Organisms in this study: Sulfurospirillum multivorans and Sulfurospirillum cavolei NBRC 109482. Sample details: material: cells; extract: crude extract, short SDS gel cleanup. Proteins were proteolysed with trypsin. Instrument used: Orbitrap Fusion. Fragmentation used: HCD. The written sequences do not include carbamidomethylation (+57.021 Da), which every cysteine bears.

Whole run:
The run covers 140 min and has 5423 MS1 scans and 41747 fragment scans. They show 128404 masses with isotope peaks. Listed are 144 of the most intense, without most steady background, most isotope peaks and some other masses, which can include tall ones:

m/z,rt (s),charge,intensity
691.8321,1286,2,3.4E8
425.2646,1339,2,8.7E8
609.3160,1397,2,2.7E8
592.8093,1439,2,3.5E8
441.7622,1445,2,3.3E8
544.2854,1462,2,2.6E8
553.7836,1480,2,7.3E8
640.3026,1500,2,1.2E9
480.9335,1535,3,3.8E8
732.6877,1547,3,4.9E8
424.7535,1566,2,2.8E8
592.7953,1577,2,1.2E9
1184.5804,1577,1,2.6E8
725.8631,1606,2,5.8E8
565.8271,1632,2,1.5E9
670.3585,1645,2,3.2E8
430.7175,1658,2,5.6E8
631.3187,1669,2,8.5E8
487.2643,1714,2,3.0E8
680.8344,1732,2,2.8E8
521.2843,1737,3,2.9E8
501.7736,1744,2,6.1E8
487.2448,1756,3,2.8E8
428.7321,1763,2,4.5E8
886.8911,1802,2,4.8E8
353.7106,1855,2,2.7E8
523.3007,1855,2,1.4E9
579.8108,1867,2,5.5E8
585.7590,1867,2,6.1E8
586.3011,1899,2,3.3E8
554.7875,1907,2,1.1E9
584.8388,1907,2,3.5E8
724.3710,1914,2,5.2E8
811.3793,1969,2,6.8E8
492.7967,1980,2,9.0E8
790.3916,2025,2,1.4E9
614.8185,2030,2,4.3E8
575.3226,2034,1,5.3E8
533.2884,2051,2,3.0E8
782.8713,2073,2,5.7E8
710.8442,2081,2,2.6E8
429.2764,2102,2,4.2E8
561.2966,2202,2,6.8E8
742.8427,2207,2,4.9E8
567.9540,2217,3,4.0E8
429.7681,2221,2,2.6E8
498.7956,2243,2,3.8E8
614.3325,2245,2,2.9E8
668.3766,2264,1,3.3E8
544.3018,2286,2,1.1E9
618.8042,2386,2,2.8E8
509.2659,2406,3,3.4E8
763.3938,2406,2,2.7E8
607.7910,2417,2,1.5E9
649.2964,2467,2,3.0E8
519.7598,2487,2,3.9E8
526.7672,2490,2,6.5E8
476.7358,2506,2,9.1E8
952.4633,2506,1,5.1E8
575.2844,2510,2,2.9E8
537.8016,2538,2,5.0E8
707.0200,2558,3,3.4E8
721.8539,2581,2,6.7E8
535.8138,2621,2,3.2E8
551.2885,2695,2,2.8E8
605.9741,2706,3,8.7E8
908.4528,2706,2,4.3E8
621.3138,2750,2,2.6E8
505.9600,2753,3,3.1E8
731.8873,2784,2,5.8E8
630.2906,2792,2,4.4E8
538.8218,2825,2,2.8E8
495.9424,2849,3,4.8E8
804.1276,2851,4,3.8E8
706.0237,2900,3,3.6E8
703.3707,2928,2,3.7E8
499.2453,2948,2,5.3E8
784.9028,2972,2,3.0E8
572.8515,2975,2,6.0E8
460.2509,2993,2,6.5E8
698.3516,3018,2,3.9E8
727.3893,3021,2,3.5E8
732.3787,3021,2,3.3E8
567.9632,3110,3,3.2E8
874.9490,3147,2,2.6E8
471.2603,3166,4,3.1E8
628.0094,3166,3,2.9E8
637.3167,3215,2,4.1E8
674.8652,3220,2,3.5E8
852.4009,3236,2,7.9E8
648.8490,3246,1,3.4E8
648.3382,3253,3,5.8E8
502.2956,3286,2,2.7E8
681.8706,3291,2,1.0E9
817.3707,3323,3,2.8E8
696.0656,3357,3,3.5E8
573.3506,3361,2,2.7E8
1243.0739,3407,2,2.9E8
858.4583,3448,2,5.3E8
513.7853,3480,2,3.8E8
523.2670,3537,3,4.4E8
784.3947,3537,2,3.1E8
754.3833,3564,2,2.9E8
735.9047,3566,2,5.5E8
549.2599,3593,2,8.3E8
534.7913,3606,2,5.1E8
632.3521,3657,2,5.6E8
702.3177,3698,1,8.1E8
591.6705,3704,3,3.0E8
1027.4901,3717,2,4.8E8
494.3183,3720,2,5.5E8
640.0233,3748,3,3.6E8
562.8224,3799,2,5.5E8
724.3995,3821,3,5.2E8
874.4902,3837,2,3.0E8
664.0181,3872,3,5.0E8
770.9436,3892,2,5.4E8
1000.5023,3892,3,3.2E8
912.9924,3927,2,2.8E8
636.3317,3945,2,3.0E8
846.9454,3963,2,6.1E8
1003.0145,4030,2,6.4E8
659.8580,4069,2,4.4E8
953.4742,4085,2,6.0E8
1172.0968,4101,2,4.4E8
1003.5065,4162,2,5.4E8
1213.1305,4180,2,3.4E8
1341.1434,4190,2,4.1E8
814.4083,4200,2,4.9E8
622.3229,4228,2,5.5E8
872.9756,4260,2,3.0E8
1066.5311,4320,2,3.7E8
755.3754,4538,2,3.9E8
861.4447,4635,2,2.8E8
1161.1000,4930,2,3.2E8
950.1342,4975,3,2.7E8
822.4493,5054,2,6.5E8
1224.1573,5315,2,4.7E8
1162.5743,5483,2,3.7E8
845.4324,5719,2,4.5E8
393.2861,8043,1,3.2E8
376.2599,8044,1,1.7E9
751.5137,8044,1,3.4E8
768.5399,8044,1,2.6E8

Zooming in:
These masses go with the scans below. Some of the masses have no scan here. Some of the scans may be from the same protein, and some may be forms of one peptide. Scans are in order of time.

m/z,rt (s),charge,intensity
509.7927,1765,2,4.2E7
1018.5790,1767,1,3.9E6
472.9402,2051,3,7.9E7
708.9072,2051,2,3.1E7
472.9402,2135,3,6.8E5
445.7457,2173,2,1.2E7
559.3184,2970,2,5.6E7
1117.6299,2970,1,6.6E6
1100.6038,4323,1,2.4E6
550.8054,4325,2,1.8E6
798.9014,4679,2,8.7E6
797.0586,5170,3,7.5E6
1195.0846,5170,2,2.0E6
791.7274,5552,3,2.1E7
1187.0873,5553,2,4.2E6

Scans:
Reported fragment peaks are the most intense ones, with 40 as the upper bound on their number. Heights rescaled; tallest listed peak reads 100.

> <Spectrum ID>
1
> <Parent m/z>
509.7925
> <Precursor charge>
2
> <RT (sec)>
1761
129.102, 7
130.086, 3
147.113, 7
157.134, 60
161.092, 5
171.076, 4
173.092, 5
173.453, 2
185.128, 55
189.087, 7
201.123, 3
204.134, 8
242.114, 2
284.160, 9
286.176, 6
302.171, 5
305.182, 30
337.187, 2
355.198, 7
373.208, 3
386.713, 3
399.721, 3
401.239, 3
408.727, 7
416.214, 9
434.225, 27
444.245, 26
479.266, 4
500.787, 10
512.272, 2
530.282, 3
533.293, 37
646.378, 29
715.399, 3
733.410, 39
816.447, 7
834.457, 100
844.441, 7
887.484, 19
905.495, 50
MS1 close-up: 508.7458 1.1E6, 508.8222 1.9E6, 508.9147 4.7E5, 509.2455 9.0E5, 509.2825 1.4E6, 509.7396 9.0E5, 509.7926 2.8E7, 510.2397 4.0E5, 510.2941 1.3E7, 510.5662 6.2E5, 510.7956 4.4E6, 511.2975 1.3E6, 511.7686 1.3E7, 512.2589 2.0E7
Top hit: IATSLVETGK
Estimated confidence: firm
Alternatives: none
Protein: Periplasmic serine endoprotease (SMUL_1965, A0AA86ALV4)
Labelled peaks:
* 129.102 = y1-H2O
* 130.086 = y1-NH3
* 147.113 = y1
* 157.134 = a2
* 161.092 = int. TS-CO
* 171.076 = int. TS-H2O
* 173.092 = int. AT
* 185.128 = b2
* 189.087 = int. TS
* 201.123 = int. SL
* 204.134 = y2
* 284.160 = int. TSL-H2O
* 286.176 = b3
* 302.171 = int. TSL
* 305.182 = y3
* 355.198 = b4-H2O
* 373.208 = b4
* 401.239 = int. TSLV
* 408.727 = y8-H2O++
* 416.214 = y4-H2O
* 434.225 = y4
* 444.245 = y9-H2O++
* 500.787 = precursor-H2O++
* 533.293 = y5
* 646.378 = y6
* 715.399 = y7-H2O
* 733.410 = y7
* 816.447 = y8-H2O
* 834.457 = y8
* 887.484 = y9-H2O
* 905.495 = y9

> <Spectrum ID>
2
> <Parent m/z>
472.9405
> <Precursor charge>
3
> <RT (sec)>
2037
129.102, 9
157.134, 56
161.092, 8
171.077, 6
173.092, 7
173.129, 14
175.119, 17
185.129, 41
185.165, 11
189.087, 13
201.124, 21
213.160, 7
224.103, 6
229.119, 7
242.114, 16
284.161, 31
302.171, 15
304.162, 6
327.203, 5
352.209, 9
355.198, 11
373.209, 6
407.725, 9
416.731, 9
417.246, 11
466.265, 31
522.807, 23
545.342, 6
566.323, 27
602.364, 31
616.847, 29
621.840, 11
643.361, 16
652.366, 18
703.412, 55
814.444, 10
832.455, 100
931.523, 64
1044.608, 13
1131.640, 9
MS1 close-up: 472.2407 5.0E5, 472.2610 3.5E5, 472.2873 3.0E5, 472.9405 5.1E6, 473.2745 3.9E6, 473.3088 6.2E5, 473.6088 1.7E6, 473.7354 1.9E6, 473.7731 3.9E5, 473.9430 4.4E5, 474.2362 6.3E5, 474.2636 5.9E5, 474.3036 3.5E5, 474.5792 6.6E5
Against scan 1, this peptide measures about 398.23 Da heavier. Shared peaks include scan 1's b2 and b4. Moved by the same mass: that scan's y1 to 545.342 (y4 here), y2 to 602.364 (y5 here), y3 to 703.412 (y6 here), y4 to 832.455 (y7 here), y5 to 931.523 (y8 here).
Top hit: IATSLVETGKIER
Estimated confidence: firm
Alternatives: none
Protein: Periplasmic serine endoprotease (SMUL_1965, A0AA86ALV4)
Labelled peaks:
* 157.134 = a2
* 161.092 = int. TS-CO
* 171.077 = int. TS-H2O
* 173.092 = int. AT
* 173.129 = int. SL-CO
* 175.119 = y1
* 185.129 = b2
* 185.165 = int. LV-CO
* 189.087 = int. TS
* 201.124 = int. SL
* 213.160 = int. LV
* 229.119 = int. VE
* 284.161 = int. TSL-H2O
* 302.171 = int. TSL
* 304.162 = y2
* 352.209 = y6++
* 355.198 = b4-H2O
* 373.209 = b4
* 407.725 = y7-H2O++
* 416.731 = y7++
* 417.246 = y3
* 466.265 = y8++
* 522.807 = y9++
* 545.342 = y4
* 566.323 = y10++
* 602.364 = y5
* 616.847 = y11++
* 643.361 = y12-H2O++
* 652.366 = y12++
* 703.412 = y6
* 814.444 = y7-H2O
* 832.455 = y7
* 931.523 = y8
* 1044.608 = y9
* 1131.640 = y10

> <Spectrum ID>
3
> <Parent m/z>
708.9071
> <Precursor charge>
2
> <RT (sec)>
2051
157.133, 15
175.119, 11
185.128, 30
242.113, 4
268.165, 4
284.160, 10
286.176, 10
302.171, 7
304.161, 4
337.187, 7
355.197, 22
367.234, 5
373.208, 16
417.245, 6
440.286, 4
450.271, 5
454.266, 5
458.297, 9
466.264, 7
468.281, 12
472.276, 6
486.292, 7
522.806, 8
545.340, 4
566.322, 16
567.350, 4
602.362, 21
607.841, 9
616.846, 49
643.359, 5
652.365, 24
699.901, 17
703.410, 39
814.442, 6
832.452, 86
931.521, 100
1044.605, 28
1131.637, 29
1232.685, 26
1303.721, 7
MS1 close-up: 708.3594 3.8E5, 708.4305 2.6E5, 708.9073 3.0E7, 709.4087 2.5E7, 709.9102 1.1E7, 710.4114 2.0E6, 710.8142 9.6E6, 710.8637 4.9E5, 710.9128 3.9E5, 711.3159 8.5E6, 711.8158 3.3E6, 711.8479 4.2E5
The same neutral mass as scan 2, in a different charge state and at about the same time. Recurring here: that scan's y8, y8++, y9, y9++, y10, y10++, y11++ and y12++.
Top hit: IATSLVETGKIER
Estimated confidence: firm
Alternatives: none
Protein: Periplasmic serine endoprotease (SMUL_1965, A0AA86ALV4)
Labelled peaks:
* 157.133 = a2
* 175.119 = y1
* 185.128 = b2
* 268.165 = b3-H2O
* 284.160 = int. TSL-H2O
* 286.176 = b3
* 302.171 = int. TSL
* 304.161 = y2
* 355.197 = b4-H2O
* 373.208 = b4
* 417.245 = y3
* 458.297 = a5
* 466.264 = y8++
* 468.281 = b5-H2O
* 486.292 = b5
* 522.806 = y9++
* 545.340 = y4
* 566.322 = y10++
* 567.350 = b6-H2O
* 602.362 = y5
* 607.841 = y11-H2O++
* 616.846 = y11++
* 643.359 = y12-H2O++
* 652.365 = y12++
* 699.901 = precursor-H2O++
* 703.410 = y6
* 814.442 = y7-H2O
* 832.452 = y7
* 931.521 = y8
* 1044.605 = y9
* 1131.637 = y10
* 1232.685 = y11
* 1303.721 = y12

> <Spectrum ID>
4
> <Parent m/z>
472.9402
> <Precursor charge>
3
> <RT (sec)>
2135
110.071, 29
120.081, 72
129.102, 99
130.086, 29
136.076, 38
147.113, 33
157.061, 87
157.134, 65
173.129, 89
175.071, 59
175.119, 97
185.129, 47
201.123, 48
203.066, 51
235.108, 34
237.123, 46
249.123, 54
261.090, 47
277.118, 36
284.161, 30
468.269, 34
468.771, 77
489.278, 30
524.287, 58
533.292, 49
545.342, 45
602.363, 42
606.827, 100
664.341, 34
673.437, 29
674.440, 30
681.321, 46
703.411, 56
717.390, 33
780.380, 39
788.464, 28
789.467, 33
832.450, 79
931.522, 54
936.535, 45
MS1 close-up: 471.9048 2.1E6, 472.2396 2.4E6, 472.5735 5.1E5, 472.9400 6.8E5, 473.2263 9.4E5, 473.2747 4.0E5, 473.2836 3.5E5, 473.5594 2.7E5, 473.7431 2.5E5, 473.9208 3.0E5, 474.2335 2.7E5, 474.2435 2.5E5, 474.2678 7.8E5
Same neutral mass as scan 3, in a different charge state. The peaks in common include that scan's b2, y1, y4, y5, y6, y7 and y8.
Top hit: IATSLVETGKIER
Estimated confidence: firm
Alternatives: none
Protein: Periplasmic serine endoprotease (SMUL_1965, A0AA86ALV4)
Labelled peaks:
* 157.134 = a2
* 175.119 = y1
* 185.129 = b2
* 545.342 = y4
* 602.363 = y5
* 703.411 = y6
* 832.450 = y7
* 931.522 = y8

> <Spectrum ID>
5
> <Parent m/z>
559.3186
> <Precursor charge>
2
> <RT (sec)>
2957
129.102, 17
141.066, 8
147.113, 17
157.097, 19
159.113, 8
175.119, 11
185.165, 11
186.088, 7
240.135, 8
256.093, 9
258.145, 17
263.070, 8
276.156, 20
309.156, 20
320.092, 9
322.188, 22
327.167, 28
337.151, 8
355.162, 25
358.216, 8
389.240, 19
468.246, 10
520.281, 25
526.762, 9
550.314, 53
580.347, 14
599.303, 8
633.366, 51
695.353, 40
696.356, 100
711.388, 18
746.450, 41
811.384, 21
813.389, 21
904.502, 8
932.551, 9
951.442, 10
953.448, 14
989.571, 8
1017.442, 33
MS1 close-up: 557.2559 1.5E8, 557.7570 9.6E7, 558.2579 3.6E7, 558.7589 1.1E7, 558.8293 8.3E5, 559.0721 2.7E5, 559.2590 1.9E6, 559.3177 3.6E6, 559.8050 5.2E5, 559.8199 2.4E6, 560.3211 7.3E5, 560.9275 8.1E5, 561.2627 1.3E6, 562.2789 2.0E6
Top hit: QGSVILMIEK
Estimated confidence: firm
Alternatives: none
Protein: Periplasmic serine endoprotease (SMUL_1965, A0AA86ALV4)
Labelled peaks:
* 129.102 = y1-H2O
* 147.113 = y1
* 186.088 = b2
* 256.093 = b3-NH3
* 258.145 = y2-H2O
* 276.156 = y2
* 355.162 = b4-NH3
* 358.216 = int. ILM
* 389.240 = y3
* 468.246 = b5-NH3
* 520.281 = y4
* 550.314 = precursor-H2O++
* 580.347 = b6-H2O
* 633.366 = y5
* 711.388 = b7-H2O
* 746.450 = y6
* 932.551 = y8
* 989.571 = y9

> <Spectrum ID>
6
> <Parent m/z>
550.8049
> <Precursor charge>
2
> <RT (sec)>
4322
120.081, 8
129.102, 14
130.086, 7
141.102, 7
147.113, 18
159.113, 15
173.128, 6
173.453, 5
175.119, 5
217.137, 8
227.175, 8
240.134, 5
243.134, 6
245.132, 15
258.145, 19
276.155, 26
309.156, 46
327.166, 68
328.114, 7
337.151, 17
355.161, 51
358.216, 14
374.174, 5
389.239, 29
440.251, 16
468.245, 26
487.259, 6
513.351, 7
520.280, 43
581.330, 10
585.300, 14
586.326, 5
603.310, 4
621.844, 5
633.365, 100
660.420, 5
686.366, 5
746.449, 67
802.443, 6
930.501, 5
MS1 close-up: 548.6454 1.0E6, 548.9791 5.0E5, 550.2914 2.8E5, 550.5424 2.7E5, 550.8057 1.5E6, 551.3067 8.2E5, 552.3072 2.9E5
Compared with scan 5, the neutral mass is about 17.03 Da lighter. Shared peaks include that scan's y1, y2, y3, y4, y5 and y6.
Top hit: (pyro)-QGSVILMIEK
Estimated confidence: firm
Alternatives: none
Protein: Periplasmic serine endoprotease (SMUL_1965, A0AA86ALV4)
Labelled peaks:
* 129.102 = y1-H2O
* 130.086 = y1-NH3
* 147.113 = y1
* 217.137 = int. LM-CO
* 227.175 = int. IL
* 243.134 = int. IE
* 245.132 = int. LM
* 258.145 = y2-H2O
* 276.155 = y2
* 327.166 = a4
* 337.151 = b4-H2O
* 355.161 = b4
* 358.216 = int. ILM
* 374.174 = int. MIE
* 389.239 = y3
* 440.251 = a5
* 468.245 = b5
* 487.259 = int. LMIE
* 520.280 = y4
* 581.330 = b6
* 633.365 = y5
* 746.449 = y6

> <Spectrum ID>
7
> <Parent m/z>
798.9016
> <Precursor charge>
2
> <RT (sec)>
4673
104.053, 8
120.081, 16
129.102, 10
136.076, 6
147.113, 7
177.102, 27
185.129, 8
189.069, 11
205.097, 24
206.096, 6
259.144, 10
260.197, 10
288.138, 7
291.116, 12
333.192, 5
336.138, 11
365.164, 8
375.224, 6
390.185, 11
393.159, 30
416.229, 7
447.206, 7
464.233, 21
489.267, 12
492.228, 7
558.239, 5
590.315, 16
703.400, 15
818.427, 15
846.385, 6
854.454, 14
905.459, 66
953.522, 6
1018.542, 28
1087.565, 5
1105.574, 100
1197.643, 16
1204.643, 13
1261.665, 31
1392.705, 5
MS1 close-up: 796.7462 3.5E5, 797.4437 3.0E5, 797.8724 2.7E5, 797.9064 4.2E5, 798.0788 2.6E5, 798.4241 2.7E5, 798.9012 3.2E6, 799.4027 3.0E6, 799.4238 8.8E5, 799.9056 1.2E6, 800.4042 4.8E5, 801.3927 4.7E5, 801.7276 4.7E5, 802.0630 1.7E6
Top hit: GFMGVSISDLTNDLK
Estimated confidence: firm
Alternatives: none
Protein: Periplasmic serine endoprotease (SMUL_1965, A0AA86ALV4)
Labelled peaks:
* 104.053 = immonium M
* 120.081 = immonium F
* 129.102 = y1-H2O
* 147.113 = y1
* 177.102 = a2
* 189.069 = int. MG
* 205.097 = b2
* 260.197 = y2
* 288.138 = int. MGV
* 336.138 = b3
* 365.164 = a4
* 375.224 = y3
* 393.159 = b4
* 464.233 = a5
* 489.267 = y4
* 492.228 = b5
* 590.315 = y5
* 703.400 = y6
* 818.427 = y7
* 905.459 = y8
* 1018.542 = y9
* 1087.565 = y10-H2O
* 1105.574 = y10
* 1204.643 = y11
* 1261.665 = y12
* 1392.705 = y13

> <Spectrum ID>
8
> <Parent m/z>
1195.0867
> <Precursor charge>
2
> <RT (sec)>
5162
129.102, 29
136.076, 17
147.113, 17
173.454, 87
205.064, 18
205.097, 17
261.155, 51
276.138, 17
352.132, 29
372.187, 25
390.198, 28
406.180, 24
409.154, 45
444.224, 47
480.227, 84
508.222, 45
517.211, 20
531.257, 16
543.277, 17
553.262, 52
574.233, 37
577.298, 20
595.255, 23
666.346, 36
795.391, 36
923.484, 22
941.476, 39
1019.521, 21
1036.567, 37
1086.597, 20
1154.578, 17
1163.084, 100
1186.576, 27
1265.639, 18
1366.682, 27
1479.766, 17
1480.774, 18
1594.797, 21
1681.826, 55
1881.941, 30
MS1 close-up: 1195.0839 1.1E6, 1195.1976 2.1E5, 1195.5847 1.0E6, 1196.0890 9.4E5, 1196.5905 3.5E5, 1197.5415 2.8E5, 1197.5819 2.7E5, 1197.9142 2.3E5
Top hit: GFM(ox)GVSISDLTNDLKELYENK
Estimated confidence: firm
Alternatives: none
Protein: Periplasmic serine endoprotease (SMUL_1965, A0AA86ALV4)
Labelled peaks:
* 129.102 = y1-H2O
* 136.076 = immonium Y
* 147.113 = y1
* 205.064 = int. M(ox)G
* 205.097 = b2
* 261.155 = y2
* 352.132 = b3
* 372.187 = y3-H2O
* 390.198 = y3
* 409.154 = b4
* 444.224 = b5-CH4SO
* 480.227 = a5
* 508.222 = b5
* 531.257 = b6-CH4SO
* 553.262 = y4
* 595.255 = b6
* 666.346 = y5
* 795.391 = y6
* 923.484 = y7
* 941.476 = y16++
* 1019.521 = y18++
* 1036.567 = y8
* 1163.084 = precursor-CH4SO++
* 1186.576 = precursor-NH3++
* 1265.639 = y10
* 1366.682 = y11
* 1479.766 = y12
* 1480.774 = y12 isotope
* 1681.826 = y14
* 1881.941 = y16

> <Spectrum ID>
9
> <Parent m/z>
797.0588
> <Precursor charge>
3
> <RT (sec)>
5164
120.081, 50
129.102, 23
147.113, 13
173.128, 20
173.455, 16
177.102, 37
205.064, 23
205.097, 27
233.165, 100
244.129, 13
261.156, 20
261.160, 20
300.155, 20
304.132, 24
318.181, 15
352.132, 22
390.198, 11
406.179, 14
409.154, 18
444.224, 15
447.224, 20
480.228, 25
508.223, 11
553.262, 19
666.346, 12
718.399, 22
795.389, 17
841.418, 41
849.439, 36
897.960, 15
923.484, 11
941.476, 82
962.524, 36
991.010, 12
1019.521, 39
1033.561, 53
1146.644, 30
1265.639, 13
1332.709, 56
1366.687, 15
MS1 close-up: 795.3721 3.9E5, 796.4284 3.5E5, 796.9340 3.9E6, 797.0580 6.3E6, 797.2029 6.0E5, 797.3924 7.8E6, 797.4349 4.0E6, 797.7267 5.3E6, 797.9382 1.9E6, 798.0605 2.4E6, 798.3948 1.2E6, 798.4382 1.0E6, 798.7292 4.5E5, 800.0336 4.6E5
Same neutral mass as scan 8, in a different charge state and at about the same time. Recurring here: scan 8's y4, y5, y6, y7, y10, y11, y16++ and y18++.
Top hit: GFM(ox)GVSISDLTNDLKELYENK
Estimated confidence: firm
Alternatives: none
Protein: Periplasmic serine endoprotease (SMUL_1965, A0AA86ALV4)
Labelled peaks:
* 120.081 = immonium F
* 129.102 = y1-H2O
* 147.113 = y1
* 177.102 = a2
* 205.064 = int. M(ox)G
* 205.097 = b2
* 244.129 = y2-NH3
* 261.156 = y2
* 304.132 = int. M(ox)GV
* 352.132 = b3
* 390.198 = y3
* 409.154 = b4
* 444.224 = b5-CH4SO
* 480.228 = a5
* 508.223 = b5
* 553.262 = y4
* 666.346 = y5
* 795.389 = y6
* 841.418 = y14++
* 897.960 = y15++
* 923.484 = y7
* 941.476 = y16++
* 991.010 = y17++
* 1019.521 = y18++
* 1265.639 = y10
* 1366.687 = y11
Further peaks fit a co-eluting peptide: FIGELALMSELELK [z=2] - b2 261.160, b3 318.181, b4 447.224, y6 718.399, y7 849.439, y8 962.524, y9 1033.561, y10 1146.644, y12 1332.709

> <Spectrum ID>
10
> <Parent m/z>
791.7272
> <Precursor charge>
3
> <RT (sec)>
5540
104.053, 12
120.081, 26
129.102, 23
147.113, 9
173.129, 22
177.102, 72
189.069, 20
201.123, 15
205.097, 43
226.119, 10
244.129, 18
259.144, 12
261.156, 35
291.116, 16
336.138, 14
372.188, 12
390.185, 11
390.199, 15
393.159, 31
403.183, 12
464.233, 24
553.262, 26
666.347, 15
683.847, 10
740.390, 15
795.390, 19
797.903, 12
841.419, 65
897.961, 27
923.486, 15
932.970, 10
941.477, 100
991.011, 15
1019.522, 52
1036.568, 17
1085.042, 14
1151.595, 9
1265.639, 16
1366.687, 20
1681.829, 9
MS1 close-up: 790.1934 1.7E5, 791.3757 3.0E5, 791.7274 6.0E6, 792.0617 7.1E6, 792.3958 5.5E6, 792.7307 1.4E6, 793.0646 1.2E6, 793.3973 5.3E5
Against scan 9, the neutral mass is about 15.99 Da lighter. Shared peaks include that scan's y7, y10, y11, y14++, y15++, y16++, y17++ and y18++. Shifted by that mass: that scan's b3 to 336.138, b4 to 393.159.
Top hit: GFMGVSISDLTNDLKELYENK
Estimated confidence: firm
Alternatives: none
Protein: Periplasmic serine endoprotease (SMUL_1965, A0AA86ALV4)
Labelled peaks:
* 104.053 = immonium M
* 120.081 = immonium F
* 129.102 = y1-H2O
* 147.113 = y1
* 173.129 = int. SI-CO
* 177.102 = a2
* 189.069 = int. MG
* 201.123 = int. SI
* 205.097 = b2
* 244.129 = y2-NH3
* 261.156 = y2
* 336.138 = b3
* 372.188 = y3-H2O
* 390.199 = y3
* 393.159 = b4
* 403.183 = int. SISD
* 553.262 = y4
* 666.347 = y5
* 683.847 = y11++
* 740.390 = y12++
* 795.390 = y6
* 797.903 = y13++
* 841.419 = y14++
* 897.961 = y15++
* 923.486 = y7
* 932.970 = y16-NH3++
* 941.477 = y16++
* 991.011 = y17++
* 1019.522 = y18++
* 1036.568 = y8
* 1085.042 = y19++
* 1151.595 = y9
* 1265.639 = y10
* 1366.687 = y11
* 1681.829 = y14

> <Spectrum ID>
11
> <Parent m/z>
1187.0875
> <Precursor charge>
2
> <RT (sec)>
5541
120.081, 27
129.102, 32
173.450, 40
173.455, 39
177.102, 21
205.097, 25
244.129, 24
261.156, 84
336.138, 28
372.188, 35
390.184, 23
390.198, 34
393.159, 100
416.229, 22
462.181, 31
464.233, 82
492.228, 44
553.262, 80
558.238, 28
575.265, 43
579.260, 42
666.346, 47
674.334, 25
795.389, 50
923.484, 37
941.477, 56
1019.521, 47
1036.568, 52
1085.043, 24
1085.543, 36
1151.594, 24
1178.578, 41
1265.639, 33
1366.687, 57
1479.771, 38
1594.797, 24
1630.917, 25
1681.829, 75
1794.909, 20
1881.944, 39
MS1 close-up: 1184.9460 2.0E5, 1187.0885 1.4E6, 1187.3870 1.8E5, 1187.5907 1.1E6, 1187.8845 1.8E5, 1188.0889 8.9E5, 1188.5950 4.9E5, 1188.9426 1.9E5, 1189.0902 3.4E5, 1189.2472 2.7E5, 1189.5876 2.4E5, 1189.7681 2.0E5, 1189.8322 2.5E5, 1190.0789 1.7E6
The same neutral mass as scan 10, in a different charge state and at about the same time. Shared peaks include that scan's y8, y9, y10, y11, y14, y16++, y18++ and y19++.
Top hit: GFMGVSISDLTNDLKELYENK
Estimated confidence: firm
Alternatives: none
Protein: Periplasmic serine endoprotease (SMUL_1965, A0AA86ALV4)
Labelled peaks:
* 120.081 = immonium F
* 129.102 = y1-H2O
* 177.102 = a2
* 205.097 = b2
* 244.129 = y2-NH3
* 261.156 = y2
* 336.138 = b3
* 372.188 = y3-H2O
* 390.198 = y3
* 393.159 = b4
* 464.233 = a5
* 492.228 = b5
* 553.262 = y4
* 579.260 = b6
* 666.346 = y5
* 674.334 = b7-H2O
* 795.389 = y6
* 923.484 = y7
* 941.477 = y16++
* 1019.521 = y18++
* 1036.568 = y8
* 1085.043 = y19++
* 1085.543 = y19++ isotope
* 1151.594 = y9
* 1178.578 = precursor-NH3++
* 1265.639 = y10
* 1366.687 = y11
* 1479.771 = y12
* 1594.797 = y13
* 1681.829 = y14
* 1794.909 = y15
* 1881.944 = y16

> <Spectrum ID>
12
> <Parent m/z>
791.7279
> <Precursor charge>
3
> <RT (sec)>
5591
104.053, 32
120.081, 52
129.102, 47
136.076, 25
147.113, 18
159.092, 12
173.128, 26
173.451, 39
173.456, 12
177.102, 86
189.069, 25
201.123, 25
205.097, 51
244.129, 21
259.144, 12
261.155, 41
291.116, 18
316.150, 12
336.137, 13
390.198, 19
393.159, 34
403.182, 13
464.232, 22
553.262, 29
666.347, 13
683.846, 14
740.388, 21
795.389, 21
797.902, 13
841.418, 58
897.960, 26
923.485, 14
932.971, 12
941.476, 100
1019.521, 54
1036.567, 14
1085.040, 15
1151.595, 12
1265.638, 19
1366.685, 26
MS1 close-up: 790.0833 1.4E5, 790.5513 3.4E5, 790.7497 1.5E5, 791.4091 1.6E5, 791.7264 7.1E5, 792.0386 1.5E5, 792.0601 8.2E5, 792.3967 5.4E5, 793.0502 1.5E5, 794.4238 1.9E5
Same neutral mass as scan 11, at another charge. The peaks in common include scan 11's y7, y8, y9, y10, y11, y16++, y18++ and y19++.
Top hit: GFMGVSISDLTNDLKELYENK
Estimated confidence: firm
Alternatives: none
Protein: Periplasmic serine endoprotease (SMUL_1965, A0AA86ALV4)
Labelled peaks:
* 104.053 = immonium M
* 120.081 = immonium F
* 129.102 = y1-H2O
* 136.076 = immonium Y
* 147.113 = y1
* 173.128 = int. SI-CO
* 177.102 = a2
* 189.069 = int. MG
* 201.123 = int. SI
* 205.097 = b2
* 244.129 = y2-NH3
* 261.155 = y2
* 316.150 = int. ISD
* 336.137 = b3
* 390.198 = y3
* 393.159 = b4
* 403.182 = int. SISD
* 553.262 = y4
* 666.347 = y5
* 683.846 = y11++
* 740.388 = y12++
* 795.389 = y6
* 797.902 = y13++
* 841.418 = y14++
* 897.960 = y15++
* 923.485 = y7
* 932.971 = y16-NH3++
* 941.476 = y16++
* 1019.521 = y18++
* 1036.567 = y8
* 1085.040 = y19++
* 1151.595 = y9
* 1265.638 = y10
* 1366.685 = y11

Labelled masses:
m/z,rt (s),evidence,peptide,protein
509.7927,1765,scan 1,IATSLVETGK,Periplasmic serine endoprotease (A0AA86ALV4)
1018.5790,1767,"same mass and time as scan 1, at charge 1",IATSLVETGK,Periplasmic serine endoprotease (A0AA86ALV4)
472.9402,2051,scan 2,IATSLVETGKIER,Periplasmic serine endoprotease (A0AA86ALV4)
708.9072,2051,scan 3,IATSLVETGKIER,Periplasmic serine endoprotease (A0AA86ALV4)
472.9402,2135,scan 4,IATSLVETGKIER,Periplasmic serine endoprotease (A0AA86ALV4)
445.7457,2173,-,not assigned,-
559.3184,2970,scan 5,QGSVILMIEK,Periplasmic serine endoprotease (A0AA86ALV4)
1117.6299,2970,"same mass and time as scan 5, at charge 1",QGSVILMIEK,Periplasmic serine endoprotease (A0AA86ALV4)
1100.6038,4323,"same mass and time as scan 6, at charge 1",(pyro)-QGSVILMIEK,Periplasmic serine endoprotease (A0AA86ALV4)
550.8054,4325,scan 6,(pyro)-QGSVILMIEK,Periplasmic serine endoprotease (A0AA86ALV4)
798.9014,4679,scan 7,GFMGVSISDLTNDLK,Periplasmic serine endoprotease (A0AA86ALV4)
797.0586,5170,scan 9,GFM(ox)GVSISDLTNDLKELYENK,Periplasmic serine endoprotease (A0AA86ALV4)
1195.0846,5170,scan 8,GFM(ox)GVSISDLTNDLKELYENK,Periplasmic serine endoprotease (A0AA86ALV4)
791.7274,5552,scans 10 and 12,GFMGVSISDLTNDLKELYENK,Periplasmic serine endoprotease (A0AA86ALV4)
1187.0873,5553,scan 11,GFMGVSISDLTNDLKELYENK,Periplasmic serine endoprotease (A0AA86ALV4)

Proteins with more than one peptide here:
- Scans 1, 2, 3, 4, 5, 6, 7, 8, 9, 10, 11 and 12: 5 peptides of Periplasmic serine endoprotease (SMUL_1965, A0AA86ALV4). These scans cover residues 261-304 of its 473 residues.